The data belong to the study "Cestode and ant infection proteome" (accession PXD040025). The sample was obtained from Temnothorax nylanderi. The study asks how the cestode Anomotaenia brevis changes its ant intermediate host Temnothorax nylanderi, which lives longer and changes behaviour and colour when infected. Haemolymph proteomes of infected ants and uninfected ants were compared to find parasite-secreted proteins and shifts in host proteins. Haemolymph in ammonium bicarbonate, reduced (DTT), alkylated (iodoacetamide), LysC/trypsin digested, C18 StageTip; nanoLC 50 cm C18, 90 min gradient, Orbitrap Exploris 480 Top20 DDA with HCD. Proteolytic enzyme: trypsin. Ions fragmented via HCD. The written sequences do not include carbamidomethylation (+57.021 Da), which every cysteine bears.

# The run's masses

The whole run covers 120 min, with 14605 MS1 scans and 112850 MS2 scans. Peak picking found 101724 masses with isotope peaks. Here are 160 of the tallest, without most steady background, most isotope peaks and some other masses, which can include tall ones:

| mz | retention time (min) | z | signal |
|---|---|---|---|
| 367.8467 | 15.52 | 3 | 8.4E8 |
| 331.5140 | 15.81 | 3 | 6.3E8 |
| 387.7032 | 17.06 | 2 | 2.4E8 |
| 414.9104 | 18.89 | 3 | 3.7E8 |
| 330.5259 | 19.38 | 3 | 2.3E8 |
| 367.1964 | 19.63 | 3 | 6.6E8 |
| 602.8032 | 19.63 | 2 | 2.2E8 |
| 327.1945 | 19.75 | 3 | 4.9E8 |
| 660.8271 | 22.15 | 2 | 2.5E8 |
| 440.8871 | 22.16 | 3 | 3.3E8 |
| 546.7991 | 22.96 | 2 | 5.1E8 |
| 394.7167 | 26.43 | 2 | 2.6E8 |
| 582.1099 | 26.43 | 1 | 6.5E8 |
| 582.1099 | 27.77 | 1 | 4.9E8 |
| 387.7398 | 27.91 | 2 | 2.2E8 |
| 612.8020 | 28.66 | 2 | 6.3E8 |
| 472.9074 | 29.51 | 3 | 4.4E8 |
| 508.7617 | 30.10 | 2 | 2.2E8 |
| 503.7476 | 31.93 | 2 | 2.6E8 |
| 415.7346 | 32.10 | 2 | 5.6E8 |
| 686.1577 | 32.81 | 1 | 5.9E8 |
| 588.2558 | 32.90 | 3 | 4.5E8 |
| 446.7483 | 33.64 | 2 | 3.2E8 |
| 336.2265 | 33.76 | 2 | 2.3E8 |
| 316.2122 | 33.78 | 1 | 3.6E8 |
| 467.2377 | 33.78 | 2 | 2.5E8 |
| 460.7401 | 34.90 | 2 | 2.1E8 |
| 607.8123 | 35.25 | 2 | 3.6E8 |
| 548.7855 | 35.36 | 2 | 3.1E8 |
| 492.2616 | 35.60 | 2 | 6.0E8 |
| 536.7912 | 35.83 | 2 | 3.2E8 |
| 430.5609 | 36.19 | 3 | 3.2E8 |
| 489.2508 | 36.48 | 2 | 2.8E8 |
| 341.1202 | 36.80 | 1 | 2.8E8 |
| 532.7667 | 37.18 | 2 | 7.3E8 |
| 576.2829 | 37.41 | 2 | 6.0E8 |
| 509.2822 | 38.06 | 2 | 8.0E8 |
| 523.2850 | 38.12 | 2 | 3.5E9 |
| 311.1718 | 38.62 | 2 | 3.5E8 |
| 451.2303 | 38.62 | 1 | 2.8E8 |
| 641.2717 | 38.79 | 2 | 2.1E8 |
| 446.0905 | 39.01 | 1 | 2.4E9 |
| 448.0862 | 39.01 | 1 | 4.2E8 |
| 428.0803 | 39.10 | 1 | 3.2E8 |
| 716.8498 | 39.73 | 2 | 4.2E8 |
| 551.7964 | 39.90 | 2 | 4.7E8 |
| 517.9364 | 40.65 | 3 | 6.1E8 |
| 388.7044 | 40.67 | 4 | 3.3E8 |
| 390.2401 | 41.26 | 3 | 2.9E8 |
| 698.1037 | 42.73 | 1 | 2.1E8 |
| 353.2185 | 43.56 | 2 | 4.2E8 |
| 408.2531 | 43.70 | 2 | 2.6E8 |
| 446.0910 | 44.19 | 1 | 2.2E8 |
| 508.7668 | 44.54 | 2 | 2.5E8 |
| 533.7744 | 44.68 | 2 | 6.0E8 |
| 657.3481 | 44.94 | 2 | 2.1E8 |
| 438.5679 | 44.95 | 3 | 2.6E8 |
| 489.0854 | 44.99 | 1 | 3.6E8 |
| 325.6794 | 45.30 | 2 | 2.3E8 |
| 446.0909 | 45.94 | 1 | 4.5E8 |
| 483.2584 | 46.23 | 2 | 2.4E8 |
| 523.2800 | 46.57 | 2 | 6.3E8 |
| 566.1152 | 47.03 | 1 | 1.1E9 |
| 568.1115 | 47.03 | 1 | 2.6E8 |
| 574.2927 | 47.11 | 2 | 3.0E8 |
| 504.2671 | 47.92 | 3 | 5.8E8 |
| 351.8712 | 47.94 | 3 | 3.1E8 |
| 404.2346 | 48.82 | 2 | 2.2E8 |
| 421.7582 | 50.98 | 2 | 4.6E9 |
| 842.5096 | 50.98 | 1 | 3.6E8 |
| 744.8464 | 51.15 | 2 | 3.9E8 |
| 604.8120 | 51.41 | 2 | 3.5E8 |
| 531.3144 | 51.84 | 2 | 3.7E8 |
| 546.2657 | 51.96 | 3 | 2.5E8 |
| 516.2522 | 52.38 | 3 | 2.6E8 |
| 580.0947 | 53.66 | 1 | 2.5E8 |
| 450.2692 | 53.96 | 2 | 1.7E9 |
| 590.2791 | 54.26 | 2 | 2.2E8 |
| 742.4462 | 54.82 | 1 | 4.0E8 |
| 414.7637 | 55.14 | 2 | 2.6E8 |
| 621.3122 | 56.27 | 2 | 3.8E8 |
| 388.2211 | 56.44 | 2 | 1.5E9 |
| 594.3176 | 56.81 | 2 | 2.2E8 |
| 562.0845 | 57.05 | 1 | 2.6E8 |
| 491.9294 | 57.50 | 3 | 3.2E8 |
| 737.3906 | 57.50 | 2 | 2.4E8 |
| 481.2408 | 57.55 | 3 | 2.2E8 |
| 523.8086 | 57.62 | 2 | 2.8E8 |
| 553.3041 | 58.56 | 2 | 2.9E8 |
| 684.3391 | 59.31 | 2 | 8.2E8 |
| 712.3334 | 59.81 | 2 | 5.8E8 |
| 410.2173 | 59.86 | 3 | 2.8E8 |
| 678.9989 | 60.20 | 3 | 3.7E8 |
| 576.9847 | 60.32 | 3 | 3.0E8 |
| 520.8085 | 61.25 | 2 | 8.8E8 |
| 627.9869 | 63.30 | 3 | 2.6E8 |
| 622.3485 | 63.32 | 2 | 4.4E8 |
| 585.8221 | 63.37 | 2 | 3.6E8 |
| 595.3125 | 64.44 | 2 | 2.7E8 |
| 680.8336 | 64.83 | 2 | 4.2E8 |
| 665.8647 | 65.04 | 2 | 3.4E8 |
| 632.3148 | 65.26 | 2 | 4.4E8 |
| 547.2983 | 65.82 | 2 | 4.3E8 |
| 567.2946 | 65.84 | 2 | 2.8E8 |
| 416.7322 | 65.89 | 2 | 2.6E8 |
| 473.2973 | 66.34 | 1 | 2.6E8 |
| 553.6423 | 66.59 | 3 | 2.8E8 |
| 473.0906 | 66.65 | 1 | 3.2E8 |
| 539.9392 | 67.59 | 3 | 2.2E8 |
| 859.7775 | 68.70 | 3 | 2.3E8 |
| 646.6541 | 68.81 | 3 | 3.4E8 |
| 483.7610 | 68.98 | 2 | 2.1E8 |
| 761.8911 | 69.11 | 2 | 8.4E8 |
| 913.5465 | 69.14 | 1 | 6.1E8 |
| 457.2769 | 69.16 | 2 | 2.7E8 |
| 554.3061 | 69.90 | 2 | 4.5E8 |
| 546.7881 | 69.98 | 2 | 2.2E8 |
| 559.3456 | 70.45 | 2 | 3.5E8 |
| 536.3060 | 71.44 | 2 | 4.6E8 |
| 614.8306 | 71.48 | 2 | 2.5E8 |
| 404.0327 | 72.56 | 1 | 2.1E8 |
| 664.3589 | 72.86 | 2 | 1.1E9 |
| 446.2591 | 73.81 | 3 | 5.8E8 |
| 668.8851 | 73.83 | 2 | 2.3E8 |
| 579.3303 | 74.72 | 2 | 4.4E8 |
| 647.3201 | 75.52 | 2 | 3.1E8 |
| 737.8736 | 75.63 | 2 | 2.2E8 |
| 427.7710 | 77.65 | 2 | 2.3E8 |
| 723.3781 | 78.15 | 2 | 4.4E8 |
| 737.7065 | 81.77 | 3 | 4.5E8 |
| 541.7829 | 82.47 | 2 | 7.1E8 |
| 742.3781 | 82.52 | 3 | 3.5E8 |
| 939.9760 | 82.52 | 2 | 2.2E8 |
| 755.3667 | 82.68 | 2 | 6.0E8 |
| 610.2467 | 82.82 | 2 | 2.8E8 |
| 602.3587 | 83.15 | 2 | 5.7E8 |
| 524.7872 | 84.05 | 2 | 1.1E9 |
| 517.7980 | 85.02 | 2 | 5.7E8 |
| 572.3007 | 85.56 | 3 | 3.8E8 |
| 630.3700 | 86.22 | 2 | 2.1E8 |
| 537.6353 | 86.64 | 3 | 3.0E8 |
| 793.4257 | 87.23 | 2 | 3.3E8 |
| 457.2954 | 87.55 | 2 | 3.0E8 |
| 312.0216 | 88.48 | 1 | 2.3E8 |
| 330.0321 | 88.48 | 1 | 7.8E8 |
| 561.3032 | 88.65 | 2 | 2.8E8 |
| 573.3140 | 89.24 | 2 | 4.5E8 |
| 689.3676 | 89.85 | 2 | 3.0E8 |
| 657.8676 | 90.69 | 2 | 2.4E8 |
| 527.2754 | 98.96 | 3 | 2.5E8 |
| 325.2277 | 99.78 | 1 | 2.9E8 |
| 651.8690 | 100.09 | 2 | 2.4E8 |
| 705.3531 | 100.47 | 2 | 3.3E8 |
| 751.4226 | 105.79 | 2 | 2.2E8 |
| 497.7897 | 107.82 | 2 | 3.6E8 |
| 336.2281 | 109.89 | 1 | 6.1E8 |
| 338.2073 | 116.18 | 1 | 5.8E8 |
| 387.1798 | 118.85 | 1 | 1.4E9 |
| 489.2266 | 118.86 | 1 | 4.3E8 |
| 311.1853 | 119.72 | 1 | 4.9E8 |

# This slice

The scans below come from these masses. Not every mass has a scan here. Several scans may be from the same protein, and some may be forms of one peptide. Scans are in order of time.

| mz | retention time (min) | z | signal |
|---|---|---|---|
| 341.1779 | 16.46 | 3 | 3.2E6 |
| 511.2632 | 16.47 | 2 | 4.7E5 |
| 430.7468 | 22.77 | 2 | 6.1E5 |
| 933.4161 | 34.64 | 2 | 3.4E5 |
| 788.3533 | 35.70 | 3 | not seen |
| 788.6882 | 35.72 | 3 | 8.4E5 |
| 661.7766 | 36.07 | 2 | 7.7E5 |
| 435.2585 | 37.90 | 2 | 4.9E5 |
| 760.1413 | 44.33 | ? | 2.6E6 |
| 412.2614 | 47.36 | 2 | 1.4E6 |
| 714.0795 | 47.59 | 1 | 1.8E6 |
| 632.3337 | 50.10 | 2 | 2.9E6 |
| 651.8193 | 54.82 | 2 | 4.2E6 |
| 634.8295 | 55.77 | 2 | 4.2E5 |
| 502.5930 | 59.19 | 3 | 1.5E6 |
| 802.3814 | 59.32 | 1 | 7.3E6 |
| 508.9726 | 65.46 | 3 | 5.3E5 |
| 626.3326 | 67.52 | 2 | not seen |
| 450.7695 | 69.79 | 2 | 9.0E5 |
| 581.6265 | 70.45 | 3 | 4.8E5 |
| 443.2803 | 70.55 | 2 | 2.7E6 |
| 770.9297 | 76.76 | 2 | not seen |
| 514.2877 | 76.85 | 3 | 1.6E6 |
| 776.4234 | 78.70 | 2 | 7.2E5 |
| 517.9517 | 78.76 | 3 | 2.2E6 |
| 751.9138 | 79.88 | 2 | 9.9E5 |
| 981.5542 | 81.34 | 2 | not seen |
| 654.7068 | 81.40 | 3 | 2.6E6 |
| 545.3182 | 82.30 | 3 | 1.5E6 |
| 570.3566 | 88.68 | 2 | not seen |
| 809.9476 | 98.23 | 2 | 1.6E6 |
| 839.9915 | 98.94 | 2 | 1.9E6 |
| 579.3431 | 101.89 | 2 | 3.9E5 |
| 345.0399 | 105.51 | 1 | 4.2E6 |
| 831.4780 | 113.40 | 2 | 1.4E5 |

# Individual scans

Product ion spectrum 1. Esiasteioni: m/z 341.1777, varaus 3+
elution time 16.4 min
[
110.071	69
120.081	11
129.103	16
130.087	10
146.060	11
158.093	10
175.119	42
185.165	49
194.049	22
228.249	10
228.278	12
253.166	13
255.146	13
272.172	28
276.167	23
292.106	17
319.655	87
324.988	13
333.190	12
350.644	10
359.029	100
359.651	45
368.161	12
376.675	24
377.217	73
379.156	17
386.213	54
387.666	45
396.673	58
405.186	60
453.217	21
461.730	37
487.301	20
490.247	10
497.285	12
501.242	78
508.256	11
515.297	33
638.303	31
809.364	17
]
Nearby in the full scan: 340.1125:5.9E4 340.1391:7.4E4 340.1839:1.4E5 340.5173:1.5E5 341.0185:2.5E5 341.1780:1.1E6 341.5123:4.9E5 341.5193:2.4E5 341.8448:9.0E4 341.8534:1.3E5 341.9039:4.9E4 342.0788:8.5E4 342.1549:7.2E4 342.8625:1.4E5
Identified fragments:
mz,ion
110.071,imm(H)
158.093,y1-NH3+
175.119,y1+
185.165,a2+
255.146,y2-NH3+
272.172,y2+
319.655,y5++
368.161,y6-NH3++
376.675,y6++
386.213,y3+
396.673,y7-NH3++
405.186,y7++
453.217,y8-NH3++
461.730,y8++
501.242,y4+
638.303,y5+
809.364,y7+
Candidate: VLGNHDNPR - high, 99%
From: alpha-glucosidase (DBV15_12280, A0A4S2L381, Temnothorax longispinosus)

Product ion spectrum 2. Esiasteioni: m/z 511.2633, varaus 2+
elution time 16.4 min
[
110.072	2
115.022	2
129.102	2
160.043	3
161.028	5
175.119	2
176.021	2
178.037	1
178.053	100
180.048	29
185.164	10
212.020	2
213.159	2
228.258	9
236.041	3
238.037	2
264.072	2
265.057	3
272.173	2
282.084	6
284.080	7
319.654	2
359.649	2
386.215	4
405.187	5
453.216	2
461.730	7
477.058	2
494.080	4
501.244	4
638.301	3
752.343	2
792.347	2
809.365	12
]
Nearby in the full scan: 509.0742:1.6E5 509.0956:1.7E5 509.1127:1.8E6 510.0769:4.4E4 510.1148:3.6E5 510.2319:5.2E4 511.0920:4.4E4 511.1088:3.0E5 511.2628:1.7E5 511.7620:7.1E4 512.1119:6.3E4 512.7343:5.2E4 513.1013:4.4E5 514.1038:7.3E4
Same neutral mass as scan 1, at another charge and at about the same time. Shared peaks include scan 1's y2+, y3+, y4+, y5+, y5++, y7+, y7++ and y8++.
Identified fragments:
mz,ion
110.072,imm(H)
175.119,y1+
185.164,a2+
213.159,b2+
272.173,y2+
319.654,y5++
386.215,y3+
405.187,y7++
453.216,y8-NH3++
461.730,y8++
501.244,y4+
638.301,y5+
752.343,y6+
792.347,y7-NH3+
809.365,y7+
Candidate: VLGNHDNPR - high, 99%
From: alpha-glucosidase (DBV15_12280, A0A4S2L381, Temnothorax longispinosus)

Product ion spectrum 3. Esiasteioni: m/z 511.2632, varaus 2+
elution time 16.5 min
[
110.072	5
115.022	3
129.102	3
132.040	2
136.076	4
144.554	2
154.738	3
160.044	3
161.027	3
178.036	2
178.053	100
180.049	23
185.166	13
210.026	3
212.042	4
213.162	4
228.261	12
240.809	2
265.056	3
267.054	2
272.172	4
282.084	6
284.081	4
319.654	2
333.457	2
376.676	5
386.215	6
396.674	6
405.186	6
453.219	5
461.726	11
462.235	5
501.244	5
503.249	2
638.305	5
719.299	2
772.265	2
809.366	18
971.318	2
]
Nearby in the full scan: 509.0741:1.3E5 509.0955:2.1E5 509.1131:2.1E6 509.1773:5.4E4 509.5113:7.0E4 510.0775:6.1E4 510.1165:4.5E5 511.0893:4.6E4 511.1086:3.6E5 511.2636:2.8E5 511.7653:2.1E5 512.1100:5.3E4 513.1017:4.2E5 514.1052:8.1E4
The same precursor as scan 2 and at about the same time. The peaks in common include scan 2's y2+, y3+, y4+, y5+, y5++, y7+, y7++ and y8++.
Identified fragments:
mz,ion
110.072,imm(H)
185.166,a2+
213.162,b2+
272.172,y2+
319.654,y5++
376.676,y6++
386.215,y3+
396.674,y7-NH3++
405.186,y7++
453.219,y8-NH3++
461.726,y8++
501.244,y4+
638.305,y5+
809.366,y7+
Candidate: VLGNHDNPR - high, 99%
From: alpha-glucosidase (DBV15_12280, A0A4S2L381, Temnothorax longispinosus)

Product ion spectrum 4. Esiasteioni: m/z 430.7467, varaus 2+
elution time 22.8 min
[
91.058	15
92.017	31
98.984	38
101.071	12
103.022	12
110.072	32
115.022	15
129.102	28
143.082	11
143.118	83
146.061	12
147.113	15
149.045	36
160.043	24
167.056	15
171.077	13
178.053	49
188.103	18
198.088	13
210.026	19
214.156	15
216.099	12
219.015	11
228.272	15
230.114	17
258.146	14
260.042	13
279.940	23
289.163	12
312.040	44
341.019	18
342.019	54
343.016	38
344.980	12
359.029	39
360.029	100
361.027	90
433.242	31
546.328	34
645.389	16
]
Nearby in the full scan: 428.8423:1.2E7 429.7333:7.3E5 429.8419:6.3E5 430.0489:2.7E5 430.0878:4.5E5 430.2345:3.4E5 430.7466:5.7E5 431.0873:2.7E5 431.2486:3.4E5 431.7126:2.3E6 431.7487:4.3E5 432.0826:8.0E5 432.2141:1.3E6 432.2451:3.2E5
Identified fragments:
mz,ion
101.071,imm(Q)
129.102,y1-H2O+
147.113,y1+
188.103,a2+
198.088,b2-H2O+
216.099,b2+
258.146,y2-NH3+
433.242,y4+
546.328,y5+
645.389,y6+
Candidate: NTVISAQK - fairly high, 90%
From: Enolase-phosphatase E1 (DBV15_09236, A0A4S2KQX2, Temnothorax longispinosus)

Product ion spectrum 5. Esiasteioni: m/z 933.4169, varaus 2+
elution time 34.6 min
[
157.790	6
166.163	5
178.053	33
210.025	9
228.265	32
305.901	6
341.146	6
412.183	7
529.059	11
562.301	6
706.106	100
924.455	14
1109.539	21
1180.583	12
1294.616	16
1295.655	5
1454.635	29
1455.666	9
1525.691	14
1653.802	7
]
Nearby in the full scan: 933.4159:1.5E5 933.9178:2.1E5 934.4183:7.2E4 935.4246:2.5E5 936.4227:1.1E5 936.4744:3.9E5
Identified fragments:
mz,ion
341.146,b3+
412.183,b4+
562.301,y5+
924.455,y8+
1109.539,y10+
1180.583,y11+
1294.616,y12+
1454.635,y13+
1525.691,y14+
Candidate: DPQACNAGQAQYNSVSR - fairly high, 90%
From: alpha-glucosidase (DBV15_12280, A0A4S2L381, Temnothorax longispinosus)

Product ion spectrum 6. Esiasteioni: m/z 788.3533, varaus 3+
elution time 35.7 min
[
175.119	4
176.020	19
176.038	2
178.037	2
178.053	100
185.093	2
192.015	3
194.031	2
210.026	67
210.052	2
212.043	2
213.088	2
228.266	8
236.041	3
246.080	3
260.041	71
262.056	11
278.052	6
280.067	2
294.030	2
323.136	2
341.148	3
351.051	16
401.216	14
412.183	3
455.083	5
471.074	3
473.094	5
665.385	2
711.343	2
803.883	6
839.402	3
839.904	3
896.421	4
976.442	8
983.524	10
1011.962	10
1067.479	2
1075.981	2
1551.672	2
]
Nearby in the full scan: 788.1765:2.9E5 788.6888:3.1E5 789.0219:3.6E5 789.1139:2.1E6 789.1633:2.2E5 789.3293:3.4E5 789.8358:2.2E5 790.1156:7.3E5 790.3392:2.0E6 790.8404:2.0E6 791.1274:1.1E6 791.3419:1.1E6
Identified fragments:
mz,ion
175.119,y1+
185.093,a2+
213.088,b2+
323.136,b3-H2O+
341.148,b3+
401.216,y3+
412.183,b4+
711.343,y12++
803.883,y14++
839.402,y15++
839.904,y15++ 13C
896.421,y16++
976.442,y17++
1011.962,y18++
1067.479,y19-NH3++
1075.981,y19++
Candidate: DPQACNAGQAQYNSVSRDPER - fairly high, 90%
From: alpha-glucosidase (DBV15_12280, A0A4S2L381, Temnothorax longispinosus)

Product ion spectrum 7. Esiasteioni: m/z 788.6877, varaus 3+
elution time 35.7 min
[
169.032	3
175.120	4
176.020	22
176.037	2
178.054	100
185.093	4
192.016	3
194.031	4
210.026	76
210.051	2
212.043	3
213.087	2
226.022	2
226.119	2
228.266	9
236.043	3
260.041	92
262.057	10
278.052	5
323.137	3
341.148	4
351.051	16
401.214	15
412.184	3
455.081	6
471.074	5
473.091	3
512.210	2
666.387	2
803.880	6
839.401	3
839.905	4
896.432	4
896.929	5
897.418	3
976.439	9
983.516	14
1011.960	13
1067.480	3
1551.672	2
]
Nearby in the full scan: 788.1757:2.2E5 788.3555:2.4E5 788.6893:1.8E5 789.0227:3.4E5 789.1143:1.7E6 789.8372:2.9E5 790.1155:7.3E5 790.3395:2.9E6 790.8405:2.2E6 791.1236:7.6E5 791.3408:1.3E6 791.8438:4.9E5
Identified fragments:
mz,ion
175.120,y1+
185.093,a2+
213.087,b2+
323.137,b3-H2O+
341.148,b3+
401.214,y3+
412.184,b4+
803.880,y14++
839.401,y15++
839.905,y15++ 13C
896.432,y16++
896.929,y16++ 13C
976.439,y17++
1011.960,y18++
1067.480,y19-NH3++
Candidate: DPQACNAGQAQYNSVSRDPER as its M+1 isotope - fairly high, 90%
From: alpha-glucosidase (DBV15_12280, A0A4S2L381, Temnothorax longispinosus)

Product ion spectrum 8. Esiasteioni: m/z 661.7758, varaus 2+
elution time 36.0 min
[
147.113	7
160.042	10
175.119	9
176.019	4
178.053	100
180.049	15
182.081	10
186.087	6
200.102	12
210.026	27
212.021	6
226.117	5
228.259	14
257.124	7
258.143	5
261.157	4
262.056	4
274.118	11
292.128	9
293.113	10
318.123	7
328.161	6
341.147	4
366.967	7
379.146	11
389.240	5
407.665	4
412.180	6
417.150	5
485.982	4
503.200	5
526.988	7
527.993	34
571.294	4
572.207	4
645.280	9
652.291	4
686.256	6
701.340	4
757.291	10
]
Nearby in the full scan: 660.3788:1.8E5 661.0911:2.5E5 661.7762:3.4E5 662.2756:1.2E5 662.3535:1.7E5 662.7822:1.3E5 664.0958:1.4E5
Identified fragments:
mz,ion
182.081,y1+
292.128,y2-H2O+
293.113,y2-NH3+
341.147,b3+
412.180,b4+
572.207,b5+
686.256,b6+
757.291,b7+
Candidate: DPQACNAGQAQY - fairly high, 90%
From: alpha-glucosidase (DBV15_12280, A0A4S2L381, Temnothorax longispinosus)

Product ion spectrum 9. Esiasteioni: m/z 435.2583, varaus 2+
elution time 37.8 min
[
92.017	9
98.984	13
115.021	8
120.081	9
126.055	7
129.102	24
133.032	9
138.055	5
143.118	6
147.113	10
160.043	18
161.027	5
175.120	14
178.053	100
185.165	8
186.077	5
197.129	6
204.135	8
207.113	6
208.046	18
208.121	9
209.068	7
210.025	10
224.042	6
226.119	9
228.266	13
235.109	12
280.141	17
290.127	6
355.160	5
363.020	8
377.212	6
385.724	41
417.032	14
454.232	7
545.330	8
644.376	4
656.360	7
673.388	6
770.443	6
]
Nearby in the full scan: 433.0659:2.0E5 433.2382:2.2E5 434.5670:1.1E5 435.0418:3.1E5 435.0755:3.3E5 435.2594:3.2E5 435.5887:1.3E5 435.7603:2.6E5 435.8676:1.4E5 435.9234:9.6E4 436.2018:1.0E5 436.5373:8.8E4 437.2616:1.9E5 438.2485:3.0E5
Identified fragments:
mz,ion
129.102,y1-H2O+
147.113,y1+
197.129,b2+
204.135,y2+
355.160,internal PQE
377.212,y7-NH3++
385.724,y7++
454.232,b4+
545.330,y5+
656.360,y6-NH3+
673.388,y6+
770.443,y7+
Candidate: VPQEVLGK - high, 99%
From: Selenide, water dikinase isoform X2 (LOC112460205, A0A6J1QE39, Temnothorax curvispinosus)

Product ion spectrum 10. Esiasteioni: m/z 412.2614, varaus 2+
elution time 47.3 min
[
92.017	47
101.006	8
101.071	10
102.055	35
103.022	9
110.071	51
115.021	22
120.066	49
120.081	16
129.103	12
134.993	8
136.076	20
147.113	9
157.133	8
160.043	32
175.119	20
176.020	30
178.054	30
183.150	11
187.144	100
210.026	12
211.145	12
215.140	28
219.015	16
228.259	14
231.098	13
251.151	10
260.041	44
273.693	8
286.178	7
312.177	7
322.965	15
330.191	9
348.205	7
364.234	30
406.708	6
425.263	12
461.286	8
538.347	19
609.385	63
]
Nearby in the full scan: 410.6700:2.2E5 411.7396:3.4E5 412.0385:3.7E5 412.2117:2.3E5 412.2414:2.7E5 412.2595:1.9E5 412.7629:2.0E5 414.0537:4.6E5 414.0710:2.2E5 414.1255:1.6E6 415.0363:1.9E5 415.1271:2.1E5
Identified fragments:
mz,ion
110.071,imm(H)
175.119,y1+
187.144,a2+
215.140,b2+
286.178,b3+
312.177,y2+
364.234,internal LLH
425.263,y3+
538.347,y4+
609.385,y5+
Candidate: TLALLHR - high, 99%
From: alpha-glucosidase (DBV15_12280, A0A4S2L381, Temnothorax longispinosus)

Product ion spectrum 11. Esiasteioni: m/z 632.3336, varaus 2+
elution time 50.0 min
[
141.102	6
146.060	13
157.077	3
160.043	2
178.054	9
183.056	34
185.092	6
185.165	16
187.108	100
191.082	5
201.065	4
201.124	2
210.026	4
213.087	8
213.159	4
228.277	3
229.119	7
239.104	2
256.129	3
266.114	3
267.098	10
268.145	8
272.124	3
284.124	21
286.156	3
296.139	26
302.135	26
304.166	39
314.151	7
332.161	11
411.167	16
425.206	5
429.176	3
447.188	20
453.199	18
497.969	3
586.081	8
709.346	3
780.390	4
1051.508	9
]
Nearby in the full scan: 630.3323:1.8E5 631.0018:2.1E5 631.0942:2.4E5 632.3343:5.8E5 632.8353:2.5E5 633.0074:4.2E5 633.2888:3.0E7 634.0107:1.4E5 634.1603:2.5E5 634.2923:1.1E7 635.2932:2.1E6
Identified fragments:
mz,ion
185.165,a2+
201.124,y2-NH3+
213.159,b2+
709.346,y6+
780.390,y7+
1051.508,y10+
Candidate: LVGDVAYQEAAK - fairly high, 90%
From: Enolase-phosphatase E1 (DBV15_09236, A0A4S2KQX2, Temnothorax longispinosus)

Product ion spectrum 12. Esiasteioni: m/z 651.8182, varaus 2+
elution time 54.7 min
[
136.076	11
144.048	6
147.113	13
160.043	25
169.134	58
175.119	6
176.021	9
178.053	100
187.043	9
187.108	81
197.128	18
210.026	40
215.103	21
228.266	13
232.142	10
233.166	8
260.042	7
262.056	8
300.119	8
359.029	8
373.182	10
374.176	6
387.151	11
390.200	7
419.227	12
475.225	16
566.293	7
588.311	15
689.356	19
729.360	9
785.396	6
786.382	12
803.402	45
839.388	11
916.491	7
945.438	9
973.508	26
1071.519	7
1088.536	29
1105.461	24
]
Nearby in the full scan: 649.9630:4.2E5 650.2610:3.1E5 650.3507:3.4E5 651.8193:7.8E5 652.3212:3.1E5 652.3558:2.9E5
Identified fragments:
mz,ion
175.119,y1+
187.108,a2+
215.103,b2+
232.142,y2+
387.151,b4+
475.225,y4+
588.311,y5+
689.356,y6+
785.396,y7-H2O+
786.382,y7-NH3+
803.402,y7+
916.491,y8+
973.508,y9+
1088.536,y10+
Candidate: DVDGLNTINEGR - high, 99%
From: Enolase-phosphatase E1 (DBV15_09236, A0A4S2KQX2, Temnothorax longispinosus)

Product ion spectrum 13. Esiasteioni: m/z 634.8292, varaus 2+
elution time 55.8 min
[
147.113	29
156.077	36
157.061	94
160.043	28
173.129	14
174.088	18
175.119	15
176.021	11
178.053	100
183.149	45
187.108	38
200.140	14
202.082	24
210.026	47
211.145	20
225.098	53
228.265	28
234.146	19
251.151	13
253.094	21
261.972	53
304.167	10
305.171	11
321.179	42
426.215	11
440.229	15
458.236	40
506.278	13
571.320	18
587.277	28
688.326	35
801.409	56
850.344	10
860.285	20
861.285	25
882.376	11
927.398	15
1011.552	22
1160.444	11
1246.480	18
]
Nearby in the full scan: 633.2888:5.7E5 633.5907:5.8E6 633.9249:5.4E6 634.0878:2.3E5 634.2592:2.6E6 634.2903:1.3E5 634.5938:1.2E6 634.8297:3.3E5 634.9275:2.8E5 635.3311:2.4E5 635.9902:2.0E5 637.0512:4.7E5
Identified fragments:
mz,ion
175.119,y1+
506.278,y9++
587.277,y5+
688.326,y6+
801.409,y7+
1011.552,y9+
Candidate: EGAPILTPEGER - fairly high, 95%
From: Aminomethyltransferase (LOC112465559, A0A6J1R7W4, Temnothorax curvispinosus)

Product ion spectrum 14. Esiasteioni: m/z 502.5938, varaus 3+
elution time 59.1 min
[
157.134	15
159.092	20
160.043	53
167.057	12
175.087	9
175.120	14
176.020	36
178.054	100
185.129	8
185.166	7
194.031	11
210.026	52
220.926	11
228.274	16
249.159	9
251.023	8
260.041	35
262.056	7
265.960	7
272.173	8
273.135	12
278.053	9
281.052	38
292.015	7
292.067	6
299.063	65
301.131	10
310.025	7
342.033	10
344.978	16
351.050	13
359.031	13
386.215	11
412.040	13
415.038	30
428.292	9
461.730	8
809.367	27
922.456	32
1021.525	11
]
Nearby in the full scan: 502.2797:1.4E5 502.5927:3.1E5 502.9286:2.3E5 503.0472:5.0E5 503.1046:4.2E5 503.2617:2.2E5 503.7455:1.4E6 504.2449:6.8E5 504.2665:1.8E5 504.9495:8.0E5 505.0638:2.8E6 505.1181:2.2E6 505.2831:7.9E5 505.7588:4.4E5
Relative to scan 2, the neutral mass is about 484.25 Da heavier. The peaks in common include that scan's y1+, y2+, y3+, y7+ and y8++.
Identified fragments:
mz,ion
157.134,a2+
159.092,imm(W)
175.120,y1+
185.129,b2+
272.173,y2+
386.215,y3+
461.730,y8++
809.367,y7+
922.456,y8+
1021.525,y9+
Candidate: IANWVLGNHDNPR - high, 99%
From: alpha-glucosidase (DBV15_12280, A0A4S2L381, Temnothorax longispinosus)

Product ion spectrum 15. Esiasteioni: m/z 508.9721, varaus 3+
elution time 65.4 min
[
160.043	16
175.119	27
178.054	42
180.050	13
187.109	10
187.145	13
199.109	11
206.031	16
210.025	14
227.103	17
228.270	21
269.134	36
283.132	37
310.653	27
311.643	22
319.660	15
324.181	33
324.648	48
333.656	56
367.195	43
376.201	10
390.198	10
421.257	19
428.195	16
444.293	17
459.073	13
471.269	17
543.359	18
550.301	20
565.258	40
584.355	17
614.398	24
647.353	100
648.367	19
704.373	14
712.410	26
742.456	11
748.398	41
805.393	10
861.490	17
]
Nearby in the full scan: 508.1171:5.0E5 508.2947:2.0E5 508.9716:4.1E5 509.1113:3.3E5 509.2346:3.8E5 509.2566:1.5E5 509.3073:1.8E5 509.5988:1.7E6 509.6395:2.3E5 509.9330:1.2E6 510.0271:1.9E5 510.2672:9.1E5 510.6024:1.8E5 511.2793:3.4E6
Identified fragments:
mz,ion
175.119,y1+
444.293,y4+
471.269,b5+
543.359,y5+
584.355,b6+
614.398,y6+
712.410,b8+
742.456,y7+
Candidate: RSGVAIAGAQAVVLGR - high, 99%
From: Enolase-phosphatase E1 (DBV15_09236, A0A4S2KQX2, Temnothorax longispinosus)

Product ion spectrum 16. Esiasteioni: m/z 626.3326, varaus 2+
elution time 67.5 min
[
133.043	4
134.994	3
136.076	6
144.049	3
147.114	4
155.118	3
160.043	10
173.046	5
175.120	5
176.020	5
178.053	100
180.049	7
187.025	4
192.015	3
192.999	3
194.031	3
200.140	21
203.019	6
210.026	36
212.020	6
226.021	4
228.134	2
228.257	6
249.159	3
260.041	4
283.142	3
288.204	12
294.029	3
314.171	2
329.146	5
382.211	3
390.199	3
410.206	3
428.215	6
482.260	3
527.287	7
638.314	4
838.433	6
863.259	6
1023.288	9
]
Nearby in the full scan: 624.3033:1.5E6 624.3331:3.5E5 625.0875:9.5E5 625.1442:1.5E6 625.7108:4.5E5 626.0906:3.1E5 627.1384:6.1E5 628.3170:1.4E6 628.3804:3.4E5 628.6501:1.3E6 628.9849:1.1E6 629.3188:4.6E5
Identified fragments:
mz,ion
147.114,y1+
283.142,b4-H2O+
390.199,y3+
638.314,y5+
838.433,y7+
Candidate: GAATLTVFTNEK - fairly high, 90%
From: Aminomethyltransferase (LOC112465559, A0A6J1R7W4, Temnothorax curvispinosus)

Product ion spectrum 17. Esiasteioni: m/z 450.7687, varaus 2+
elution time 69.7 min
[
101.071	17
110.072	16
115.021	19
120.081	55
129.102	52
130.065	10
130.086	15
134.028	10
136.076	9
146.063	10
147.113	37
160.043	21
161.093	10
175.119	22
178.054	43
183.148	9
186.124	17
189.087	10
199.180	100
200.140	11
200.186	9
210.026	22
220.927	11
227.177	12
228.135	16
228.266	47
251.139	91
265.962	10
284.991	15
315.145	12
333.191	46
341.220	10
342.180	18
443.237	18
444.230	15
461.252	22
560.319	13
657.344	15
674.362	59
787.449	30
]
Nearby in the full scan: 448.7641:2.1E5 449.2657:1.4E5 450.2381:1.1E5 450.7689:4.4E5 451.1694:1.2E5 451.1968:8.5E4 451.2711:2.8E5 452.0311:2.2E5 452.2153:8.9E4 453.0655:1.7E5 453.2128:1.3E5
Identified fragments:
mz,ion
101.071,imm(Q)
129.102,y1-H2O+
130.086,y1-NH3+
147.113,y1+
199.180,a2+
200.186,a2+ 13C
227.177,b2+
333.191,y2+
341.220,b3+
342.180,internal NVQ
444.230,y3-NH3+
461.252,y3+
560.319,y4+
657.344,y5-NH3+
674.362,y5+
787.449,y6+
Candidate: LLNVQWK - high, 98%
From: Enolase-phosphatase E1 (DBV15_09236, A0A4S2KQX2, Temnothorax longispinosus)

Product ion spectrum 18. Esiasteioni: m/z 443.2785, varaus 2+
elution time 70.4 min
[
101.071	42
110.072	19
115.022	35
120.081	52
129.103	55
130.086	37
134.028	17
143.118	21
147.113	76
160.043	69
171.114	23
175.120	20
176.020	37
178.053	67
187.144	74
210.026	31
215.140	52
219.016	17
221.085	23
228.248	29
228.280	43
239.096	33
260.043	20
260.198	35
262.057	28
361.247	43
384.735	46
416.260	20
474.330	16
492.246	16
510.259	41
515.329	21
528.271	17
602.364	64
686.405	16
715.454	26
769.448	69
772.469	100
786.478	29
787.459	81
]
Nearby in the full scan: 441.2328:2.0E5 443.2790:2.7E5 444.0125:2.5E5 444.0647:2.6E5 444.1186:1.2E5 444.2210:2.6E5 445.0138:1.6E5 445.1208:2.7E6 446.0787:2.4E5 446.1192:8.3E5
Identified fragments:
mz,ion
101.071,imm(Q)
143.118,a2+
171.114,b2+
175.120,y1+
416.260,y3+
515.329,y4+
602.364,y5+
715.454,y6+
772.469,y7+
Candidate: IGLSVLQR - high, 99%
From: Enolase-phosphatase E1 (DBV15_09236, A0A4S2KQX2, Temnothorax longispinosus)

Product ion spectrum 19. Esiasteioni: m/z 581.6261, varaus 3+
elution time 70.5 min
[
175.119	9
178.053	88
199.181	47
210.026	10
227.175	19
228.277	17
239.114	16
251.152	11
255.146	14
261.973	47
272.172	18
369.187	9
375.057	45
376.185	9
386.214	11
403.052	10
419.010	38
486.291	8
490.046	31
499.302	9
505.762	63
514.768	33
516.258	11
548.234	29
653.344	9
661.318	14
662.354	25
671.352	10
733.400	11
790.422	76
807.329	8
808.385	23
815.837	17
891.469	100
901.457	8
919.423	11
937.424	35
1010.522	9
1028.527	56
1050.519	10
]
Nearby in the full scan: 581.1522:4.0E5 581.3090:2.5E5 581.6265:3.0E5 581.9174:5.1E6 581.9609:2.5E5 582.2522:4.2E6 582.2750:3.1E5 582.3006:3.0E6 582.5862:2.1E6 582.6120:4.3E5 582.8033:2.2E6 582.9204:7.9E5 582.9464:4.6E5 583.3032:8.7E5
Identified fragments:
mz,ion
175.119,y1+
516.258,b4+
Candidate: RPFDPVAHDLDASFR - low, 60%; else none of these - low, 40%
From: Selenide, water dikinase isoform X2 (LOC112460205, A0A6J1QE39, Temnothorax curvispinosus), if the peptide is right

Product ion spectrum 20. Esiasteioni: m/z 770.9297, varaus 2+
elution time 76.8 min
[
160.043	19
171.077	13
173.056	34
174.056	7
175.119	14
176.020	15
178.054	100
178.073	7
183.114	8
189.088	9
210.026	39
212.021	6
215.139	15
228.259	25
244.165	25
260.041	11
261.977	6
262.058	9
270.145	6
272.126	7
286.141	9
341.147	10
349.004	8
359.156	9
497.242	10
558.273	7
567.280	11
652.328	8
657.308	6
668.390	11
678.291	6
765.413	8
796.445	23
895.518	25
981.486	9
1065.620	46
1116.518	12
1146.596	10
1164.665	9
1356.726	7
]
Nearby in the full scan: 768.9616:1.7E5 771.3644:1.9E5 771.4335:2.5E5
Identified fragments:
mz,ion
171.077,b2-H2O+
175.119,y1+
189.088,b2+
272.126,b3-H2O+
359.156,b4-H2O+
668.390,y6+
796.445,y7+
895.518,y8+
1065.620,y10+
Candidate: STTSVGLVQALTAHR - high, 99%
From: Enolase-phosphatase E1 (DBV15_09236, A0A4S2KQX2, Temnothorax longispinosus)

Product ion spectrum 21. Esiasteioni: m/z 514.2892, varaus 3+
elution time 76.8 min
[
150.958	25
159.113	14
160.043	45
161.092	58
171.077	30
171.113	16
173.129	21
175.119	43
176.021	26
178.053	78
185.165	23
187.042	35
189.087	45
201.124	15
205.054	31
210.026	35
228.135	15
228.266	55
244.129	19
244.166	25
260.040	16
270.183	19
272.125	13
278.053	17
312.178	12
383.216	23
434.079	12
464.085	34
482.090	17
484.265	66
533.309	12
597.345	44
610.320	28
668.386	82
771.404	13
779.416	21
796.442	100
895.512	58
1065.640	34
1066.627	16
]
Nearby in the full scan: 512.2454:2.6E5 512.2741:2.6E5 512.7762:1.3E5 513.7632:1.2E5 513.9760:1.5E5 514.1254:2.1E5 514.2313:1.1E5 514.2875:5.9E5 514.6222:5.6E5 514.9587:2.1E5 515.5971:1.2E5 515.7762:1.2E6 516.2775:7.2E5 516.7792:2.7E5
Same neutral mass as scan 20, at another charge and at about the same time. The peaks in common include that scan's b2+, y1+, y6+, y7+ and y8+.
Identified fragments:
mz,ion
161.092,a2+
171.077,b2-H2O+
171.113,internal GL
175.119,y1+
189.087,b2+
228.135,internal VQ
244.129,internal SVG
270.183,internal VGL
272.125,b3-H2O+
312.178,y2+
383.216,y3+
484.265,y4+
533.309,y10++
597.345,y5+
668.386,y6+
779.416,y7-NH3+
796.442,y7+
895.512,y8+
Candidate: STTSVGLVQALTAHR - high, 99%
From: Enolase-phosphatase E1 (DBV15_09236, A0A4S2KQX2, Temnothorax longispinosus)

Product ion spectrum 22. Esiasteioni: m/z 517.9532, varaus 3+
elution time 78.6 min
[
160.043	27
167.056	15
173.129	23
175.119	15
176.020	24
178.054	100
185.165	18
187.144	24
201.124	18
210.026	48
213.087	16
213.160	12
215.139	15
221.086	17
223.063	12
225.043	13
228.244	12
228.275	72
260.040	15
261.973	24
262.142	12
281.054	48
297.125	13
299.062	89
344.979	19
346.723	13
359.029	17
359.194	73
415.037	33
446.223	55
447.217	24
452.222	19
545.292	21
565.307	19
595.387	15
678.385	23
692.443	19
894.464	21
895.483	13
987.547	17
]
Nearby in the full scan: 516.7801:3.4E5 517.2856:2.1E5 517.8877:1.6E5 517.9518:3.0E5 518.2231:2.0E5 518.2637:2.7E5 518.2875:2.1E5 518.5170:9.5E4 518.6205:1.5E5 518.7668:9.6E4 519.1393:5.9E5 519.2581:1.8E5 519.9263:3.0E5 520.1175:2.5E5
Identified fragments:
mz,ion
262.142,y2+
359.194,y3+
446.223,y4+
452.222,b4+
545.292,y5+
565.307,b5+
678.385,b6+
894.464,b8+
Candidate: INSHLITDLVSPDK - high, 99%
From: Enolase-phosphatase E1 (DBV15_09236, A0A4S2KQX2, Temnothorax longispinosus)

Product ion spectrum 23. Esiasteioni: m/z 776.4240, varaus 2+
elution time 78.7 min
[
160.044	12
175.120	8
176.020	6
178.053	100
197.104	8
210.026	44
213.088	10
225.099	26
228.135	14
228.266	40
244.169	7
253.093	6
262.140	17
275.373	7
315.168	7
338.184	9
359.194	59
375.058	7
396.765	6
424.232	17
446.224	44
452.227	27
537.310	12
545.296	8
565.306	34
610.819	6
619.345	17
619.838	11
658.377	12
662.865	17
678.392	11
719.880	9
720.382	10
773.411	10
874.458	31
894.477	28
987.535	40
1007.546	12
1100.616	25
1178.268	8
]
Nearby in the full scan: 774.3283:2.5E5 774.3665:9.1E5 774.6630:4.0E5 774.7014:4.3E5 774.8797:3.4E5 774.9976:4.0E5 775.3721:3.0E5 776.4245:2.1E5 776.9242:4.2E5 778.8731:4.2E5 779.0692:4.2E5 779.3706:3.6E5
Same neutral mass as scan 22, at another charge and at about the same time. Shared peaks include that scan's b4+, b5+, b6+, b8+, y2+, y3+, y4+ and y5+.
Identified fragments:
mz,ion
197.104,internal SH-CO
213.088,internal PD
225.099,internal SH
228.135,b2+
262.140,y2+
315.168,b3+
338.184,internal SHL
359.194,y3+
424.232,a4+
446.224,y4+
452.227,b4+
545.296,y5+
565.306,b5+
610.819,y11-NH3++
619.345,y11++
658.377,y6+
662.865,y12++
678.392,b6+
719.880,y13++
720.382,y13++ 13C
773.411,y7+
874.458,y8+
894.477,b8+
987.535,y9+
1007.546,b9+
1100.616,y10+
Candidate: INSHLITDLVSPDK - high, 99%
From: Enolase-phosphatase E1 (DBV15_09236, A0A4S2KQX2, Temnothorax longispinosus)

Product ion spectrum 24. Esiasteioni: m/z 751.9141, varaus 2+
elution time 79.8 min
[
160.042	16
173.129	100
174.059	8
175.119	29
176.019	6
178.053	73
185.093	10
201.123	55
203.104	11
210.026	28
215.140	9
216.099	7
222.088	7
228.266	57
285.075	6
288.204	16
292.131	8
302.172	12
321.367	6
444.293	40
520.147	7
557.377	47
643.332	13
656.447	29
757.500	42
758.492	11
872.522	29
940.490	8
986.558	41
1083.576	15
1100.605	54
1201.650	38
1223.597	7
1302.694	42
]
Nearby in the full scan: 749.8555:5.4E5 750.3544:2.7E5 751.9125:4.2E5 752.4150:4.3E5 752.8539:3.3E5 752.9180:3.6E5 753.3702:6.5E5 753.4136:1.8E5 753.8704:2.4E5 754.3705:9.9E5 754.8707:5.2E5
Identified fragments:
mz,ion
173.129,a2+
175.119,y1+
185.093,internal TT-H2O
201.123,b2+
203.104,internal TT
215.140,internal IT
216.099,internal TN
288.204,y2+
302.172,b3+
444.293,y4+
557.377,y5+
643.332,y12-NH3++
656.447,y6+
757.500,y7+
872.522,y8+
986.558,y9+
1083.576,y10-NH3+
1100.605,y10+
1201.650,y11+
1302.694,y12+
Candidate: SITTNNDTVLGVIR - high, 99%
From: alpha-glucosidase (DBV15_12280, A0A4S2L381, Temnothorax longispinosus)

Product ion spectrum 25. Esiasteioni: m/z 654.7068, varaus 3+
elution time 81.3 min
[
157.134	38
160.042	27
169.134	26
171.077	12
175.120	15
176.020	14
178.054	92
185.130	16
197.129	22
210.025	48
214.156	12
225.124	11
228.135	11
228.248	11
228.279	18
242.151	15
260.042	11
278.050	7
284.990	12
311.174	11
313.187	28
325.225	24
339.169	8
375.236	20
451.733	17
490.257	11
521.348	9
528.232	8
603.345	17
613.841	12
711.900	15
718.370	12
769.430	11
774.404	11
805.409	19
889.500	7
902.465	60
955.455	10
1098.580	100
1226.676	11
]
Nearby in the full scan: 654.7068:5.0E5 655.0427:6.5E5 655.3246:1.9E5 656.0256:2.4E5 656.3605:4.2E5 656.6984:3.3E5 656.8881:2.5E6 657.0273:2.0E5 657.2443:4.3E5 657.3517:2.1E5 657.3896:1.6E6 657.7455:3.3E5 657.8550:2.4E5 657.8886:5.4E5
Identified fragments:
mz,ion
157.134,a2+
169.134,internal PV-CO
175.120,y1+
185.130,b2+
197.129,internal PV
214.156,internal LQ-CO
228.135,internal LN
242.151,internal LQ
311.174,internal NPV
313.187,b3+
325.225,internal PVK
375.236,y3+
451.733,y8++
490.257,y4+
521.348,internal PVKPV
528.232,internal PSDID
603.345,y5+
613.841,y11++
711.900,y13++
718.370,y6+
805.409,y7+
889.500,y16++
902.465,y8+
1098.580,y10+
1226.676,y11+
Candidate: ALQLNPVKPVPSDIDISR - high, 99%
From: Enolase-phosphatase E1 (DBV15_09236, A0A4S2KQX2, Temnothorax longispinosus)

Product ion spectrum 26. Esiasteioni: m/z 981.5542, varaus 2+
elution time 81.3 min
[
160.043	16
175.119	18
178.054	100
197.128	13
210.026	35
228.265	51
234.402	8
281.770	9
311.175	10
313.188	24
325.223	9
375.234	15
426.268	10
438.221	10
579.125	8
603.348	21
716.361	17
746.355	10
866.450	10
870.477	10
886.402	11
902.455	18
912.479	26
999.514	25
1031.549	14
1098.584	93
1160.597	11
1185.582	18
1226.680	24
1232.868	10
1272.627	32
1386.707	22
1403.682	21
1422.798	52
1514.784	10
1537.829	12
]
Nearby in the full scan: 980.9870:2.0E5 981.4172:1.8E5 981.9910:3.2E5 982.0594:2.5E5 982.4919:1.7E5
The same neutral mass as scan 25, at another charge and at about the same time. Recurring here: scan 25's b3+, y1+, y3+, y5+, y8+, y10+ and y11+.
Identified fragments:
mz,ion
175.119,y1+
313.188,b3+
325.223,internal PVK
375.234,y3+
426.268,b4+
603.348,y5+
902.455,y8+
1098.584,y10+
1226.680,y11+
1422.798,y13+
Candidate: ALQLNPVKPVPSDIDISR - high, 99%
From: Enolase-phosphatase E1 (DBV15_09236, A0A4S2KQX2, Temnothorax longispinosus)

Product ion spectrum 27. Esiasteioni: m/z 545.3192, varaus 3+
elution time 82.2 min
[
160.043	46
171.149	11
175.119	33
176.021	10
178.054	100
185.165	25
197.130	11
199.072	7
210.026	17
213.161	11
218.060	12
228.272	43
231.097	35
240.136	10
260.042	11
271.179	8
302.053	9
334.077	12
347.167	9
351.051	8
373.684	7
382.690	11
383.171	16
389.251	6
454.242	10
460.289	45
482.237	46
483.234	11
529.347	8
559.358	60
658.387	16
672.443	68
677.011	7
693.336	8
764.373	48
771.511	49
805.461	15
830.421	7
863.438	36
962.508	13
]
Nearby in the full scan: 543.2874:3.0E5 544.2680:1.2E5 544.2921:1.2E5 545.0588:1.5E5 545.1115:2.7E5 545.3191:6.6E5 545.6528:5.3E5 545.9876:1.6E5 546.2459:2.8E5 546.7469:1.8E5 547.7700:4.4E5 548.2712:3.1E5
Identified fragments:
mz,ion
175.119,y1+
185.165,internal VL-CO
197.130,internal VP
213.161,internal VL
271.179,y2-NH3+
347.167,b7++
373.684,b8-H2O++
382.690,b8++
383.171,b4+
389.251,y3+
454.242,a5+
460.289,y4+
482.237,b5+
559.358,y5+
672.443,y6+
693.336,b7+
764.373,b8+
771.511,y7+
863.438,b9+
962.508,b10+
Candidate: TSGHVPNAVVLVATIR - high, 99%
From: a variant or close relative of Enolase-phosphatase E1 (DBV15_09236, A0A4S2KQX2, Temnothorax longispinosus)

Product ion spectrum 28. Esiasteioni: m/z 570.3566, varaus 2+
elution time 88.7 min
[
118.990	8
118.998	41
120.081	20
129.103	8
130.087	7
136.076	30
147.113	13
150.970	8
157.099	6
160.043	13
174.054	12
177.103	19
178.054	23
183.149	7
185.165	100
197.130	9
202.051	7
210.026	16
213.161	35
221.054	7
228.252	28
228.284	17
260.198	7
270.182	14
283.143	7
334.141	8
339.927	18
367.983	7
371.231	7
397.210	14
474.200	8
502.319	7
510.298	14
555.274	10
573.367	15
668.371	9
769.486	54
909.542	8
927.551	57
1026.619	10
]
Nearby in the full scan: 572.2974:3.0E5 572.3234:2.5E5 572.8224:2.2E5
Identified fragments:
mz,ion
129.103,y1-H2O+
130.087,y1-NH3+
147.113,y1+
157.099,internal VG
185.165,a2+
197.130,internal PV
213.161,b2+
260.198,y2+
270.182,b3+
371.231,b4+
397.210,internal PVAE
502.319,y4+
573.367,y5+
769.486,y7+
909.542,y9-H2O+
927.551,y9+
1026.619,y10+
Candidate: IVGTPVAELLK - high, 99%
From: Enolase-phosphatase E1 (DBV15_09236, A0A4S2KQX2, Temnothorax longispinosus)

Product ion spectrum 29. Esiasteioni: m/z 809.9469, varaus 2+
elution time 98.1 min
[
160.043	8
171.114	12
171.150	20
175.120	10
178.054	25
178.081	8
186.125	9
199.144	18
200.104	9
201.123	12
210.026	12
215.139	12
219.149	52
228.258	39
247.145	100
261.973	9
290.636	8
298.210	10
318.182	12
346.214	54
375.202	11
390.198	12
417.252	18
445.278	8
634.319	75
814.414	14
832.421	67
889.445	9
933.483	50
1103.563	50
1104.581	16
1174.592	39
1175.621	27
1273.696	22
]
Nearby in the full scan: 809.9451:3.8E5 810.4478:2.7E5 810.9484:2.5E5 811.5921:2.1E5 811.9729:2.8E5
Identified fragments:
mz,ion
171.114,internal VA
171.150,internal VV-CO
186.125,y2-H2O+
199.144,internal VV
215.139,internal IT
219.149,a2+
247.145,b2+
298.210,internal VVV
346.214,b3+
390.198,y4+
445.278,b4+
634.319,y6+
814.414,y8-H2O+
832.421,y8+
933.483,y9+
1103.563,y11+
1174.592,y12+
1273.696,y13+
Candidate: FVVVAGITPTPFGEGK - high, 99%
From: Enolase-phosphatase E1 (DBV15_09236, A0A4S2KQX2, Temnothorax longispinosus)

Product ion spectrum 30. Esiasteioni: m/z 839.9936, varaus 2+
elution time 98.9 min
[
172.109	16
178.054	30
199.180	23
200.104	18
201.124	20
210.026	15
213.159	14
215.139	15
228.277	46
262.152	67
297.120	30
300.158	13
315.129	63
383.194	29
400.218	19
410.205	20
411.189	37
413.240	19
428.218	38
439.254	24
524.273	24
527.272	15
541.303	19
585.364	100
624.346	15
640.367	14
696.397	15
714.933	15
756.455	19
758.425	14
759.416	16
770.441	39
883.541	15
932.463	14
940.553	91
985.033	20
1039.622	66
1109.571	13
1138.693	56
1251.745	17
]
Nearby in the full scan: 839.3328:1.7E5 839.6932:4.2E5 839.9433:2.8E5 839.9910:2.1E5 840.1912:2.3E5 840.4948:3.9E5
Identified fragments:
mz,ion
172.109,a2+
200.104,b2+
213.159,internal LV
297.120,b3-H2O+
300.158,internal ADI
315.129,b3+
410.205,b4-H2O+
411.189,b4-NH3+
413.240,internal ADIL
428.218,b4+
439.254,internal PELV
524.273,b5-NH3+
541.303,b5+
585.364,y5+
640.367,b6+
696.397,y6-NH3+
770.441,y7+
883.541,y8+
940.553,y9+
1039.622,y10+
1138.693,y11+
Candidate: QADILVVGIGQPELVK - high, 99%
From: Enolase-phosphatase E1 (DBV15_09236, A0A4S2KQX2, Temnothorax longispinosus)

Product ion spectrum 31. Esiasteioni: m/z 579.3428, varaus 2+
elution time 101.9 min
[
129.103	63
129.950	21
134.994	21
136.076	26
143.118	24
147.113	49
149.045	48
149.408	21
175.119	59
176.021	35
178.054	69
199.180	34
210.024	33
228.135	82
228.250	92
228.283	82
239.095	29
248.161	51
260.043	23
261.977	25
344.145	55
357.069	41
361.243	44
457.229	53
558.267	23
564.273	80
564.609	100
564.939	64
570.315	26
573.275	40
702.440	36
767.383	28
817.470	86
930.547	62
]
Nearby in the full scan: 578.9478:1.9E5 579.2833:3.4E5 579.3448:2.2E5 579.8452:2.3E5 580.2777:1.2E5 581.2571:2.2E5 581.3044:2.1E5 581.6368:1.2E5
Identified fragments:
mz,ion
129.103,y1-H2O+
147.113,y1+
228.135,b3+
248.161,y2+
344.145,internal LDD
361.243,y3+
457.229,internal ILDD
702.440,y6+
817.470,y7+
930.547,y8+
Candidate: GGILDDLIITK - fairly high, 95%
From: Aminomethyltransferase (LOC112465559, A0A6J1R7W4, Temnothorax curvispinosus)

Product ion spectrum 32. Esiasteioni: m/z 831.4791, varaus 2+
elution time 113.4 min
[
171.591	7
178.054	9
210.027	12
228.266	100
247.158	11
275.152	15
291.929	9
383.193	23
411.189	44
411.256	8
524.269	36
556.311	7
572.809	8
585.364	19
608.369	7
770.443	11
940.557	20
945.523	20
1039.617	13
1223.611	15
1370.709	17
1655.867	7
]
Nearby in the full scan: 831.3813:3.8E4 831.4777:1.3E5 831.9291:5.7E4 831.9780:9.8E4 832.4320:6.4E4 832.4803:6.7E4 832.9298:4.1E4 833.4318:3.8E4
Compared with scan 30, the neutral mass is about 17.03 Da lighter. Shared peaks include that scan's y5+, y7+, y9+ and y10+. Moved by the same mass: that scan's b4+ to 411.189, b5+ to 524.269.
Identified fragments:
mz,ion
383.193,a4+
411.189,b4+
524.269,b5+
585.364,y5+
770.443,y7+
940.557,y9+
1039.617,y10+
Candidate: [-17.0265]-QADILVVGIGQPELVK - fairly high, 90%
From: Enolase-phosphatase E1 (DBV15_09236, A0A4S2KQX2, Temnothorax longispinosus)

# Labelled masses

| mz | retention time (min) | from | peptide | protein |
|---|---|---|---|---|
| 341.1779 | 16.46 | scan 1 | VLGNHDNPR | alpha-glucosidase (A0A4S2L381) |
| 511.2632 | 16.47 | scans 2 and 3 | VLGNHDNPR | alpha-glucosidase (A0A4S2L381) |
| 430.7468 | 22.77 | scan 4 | NTVISAQK | Enolase-phosphatase E1 (A0A4S2KQX2) |
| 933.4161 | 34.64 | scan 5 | DPQACNAGQAQYNSVSR | alpha-glucosidase (A0A4S2L381) |
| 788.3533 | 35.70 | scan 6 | DPQACNAGQAQYNSVSRDPER | alpha-glucosidase (A0A4S2L381) |
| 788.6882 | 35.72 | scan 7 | DPQACNAGQAQYNSVSRDPER as its M+1 isotope | alpha-glucosidase (A0A4S2L381) |
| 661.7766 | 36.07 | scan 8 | DPQACNAGQAQY | alpha-glucosidase (A0A4S2L381) |
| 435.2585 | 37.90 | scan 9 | VPQEVLGK | Selenide, water dikinase isoform X2 (A0A6J1QE39) |
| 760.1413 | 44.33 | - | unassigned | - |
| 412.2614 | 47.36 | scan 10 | TLALLHR | alpha-glucosidase (A0A4S2L381) |
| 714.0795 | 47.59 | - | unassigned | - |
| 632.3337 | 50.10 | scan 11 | LVGDVAYQEAAK | Enolase-phosphatase E1 (A0A4S2KQX2) |
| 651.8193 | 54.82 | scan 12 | DVDGLNTINEGR | Enolase-phosphatase E1 (A0A4S2KQX2) |
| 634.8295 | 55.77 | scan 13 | EGAPILTPEGER | Aminomethyltransferase (A0A6J1R7W4) |
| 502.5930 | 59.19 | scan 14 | IANWVLGNHDNPR | alpha-glucosidase (A0A4S2L381) |
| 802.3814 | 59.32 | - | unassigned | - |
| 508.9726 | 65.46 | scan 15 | RSGVAIAGAQAVVLGR | Enolase-phosphatase E1 (A0A4S2KQX2) |
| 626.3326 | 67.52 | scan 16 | GAATLTVFTNEK | Aminomethyltransferase (A0A6J1R7W4) |
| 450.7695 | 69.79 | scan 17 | LLNVQWK | Enolase-phosphatase E1 (A0A4S2KQX2) |
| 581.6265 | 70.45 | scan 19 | RPFDPVAHDLDASFR (uncertain) | Selenide, water dikinase isoform X2 (A0A6J1QE39), if the peptide is right |
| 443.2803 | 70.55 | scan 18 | IGLSVLQR | Enolase-phosphatase E1 (A0A4S2KQX2) |
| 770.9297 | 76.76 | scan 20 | STTSVGLVQALTAHR | Enolase-phosphatase E1 (A0A4S2KQX2) |
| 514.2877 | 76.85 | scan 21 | STTSVGLVQALTAHR | Enolase-phosphatase E1 (A0A4S2KQX2) |
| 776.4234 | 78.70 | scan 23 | INSHLITDLVSPDK | Enolase-phosphatase E1 (A0A4S2KQX2) |
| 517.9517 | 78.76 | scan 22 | INSHLITDLVSPDK | Enolase-phosphatase E1 (A0A4S2KQX2) |
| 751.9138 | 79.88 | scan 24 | SITTNNDTVLGVIR | alpha-glucosidase (A0A4S2L381) |
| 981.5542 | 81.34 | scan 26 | ALQLNPVKPVPSDIDISR | Enolase-phosphatase E1 (A0A4S2KQX2) |
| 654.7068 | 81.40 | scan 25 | ALQLNPVKPVPSDIDISR | Enolase-phosphatase E1 (A0A4S2KQX2) |
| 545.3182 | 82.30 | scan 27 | TSGHVPNAVVLVATIR | a variant or close relative of Enolase-phosphatase E1 (A0A4S2KQX2) |
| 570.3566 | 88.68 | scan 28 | IVGTPVAELLK | Enolase-phosphatase E1 (A0A4S2KQX2) |
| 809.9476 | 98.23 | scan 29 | FVVVAGITPTPFGEGK | Enolase-phosphatase E1 (A0A4S2KQX2) |
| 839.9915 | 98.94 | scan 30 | QADILVVGIGQPELVK | Enolase-phosphatase E1 (A0A4S2KQX2) |
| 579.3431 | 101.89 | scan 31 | GGILDDLIITK | Aminomethyltransferase (A0A6J1R7W4) |
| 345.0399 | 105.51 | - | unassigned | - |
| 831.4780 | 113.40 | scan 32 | [-17.0265]-QADILVVGIGQPELVK | Enolase-phosphatase E1 (A0A4S2KQX2) |

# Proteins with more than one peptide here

- Scans 1, 2, 3, 5, 6, 7, 8, 10, 14 and 24: 7 peptides of alpha-glucosidase (DBV15_12280, A0A4S2L381, Temnothorax longispinosus). These scans cover residues 343-355, 401-421, 469-475 and 487-500 of its 567 residues.
- Scans 4, 11, 12, 15, 17, 18, 20, 21, 22, 23, 25, 26, 27, 28, 29, 30 and 32: 13 peptides of Enolase-phosphatase E1 (DBV15_09236, A0A4S2KQX2, Temnothorax longispinosus) or of its close relatives.
- Scans 13, 16 and 31: 3 peptides of Aminomethyltransferase (LOC112465559, A0A6J1R7W4, Temnothorax curvispinosus). These scans cover residues 161-183 and 384-395 of its 455 residues.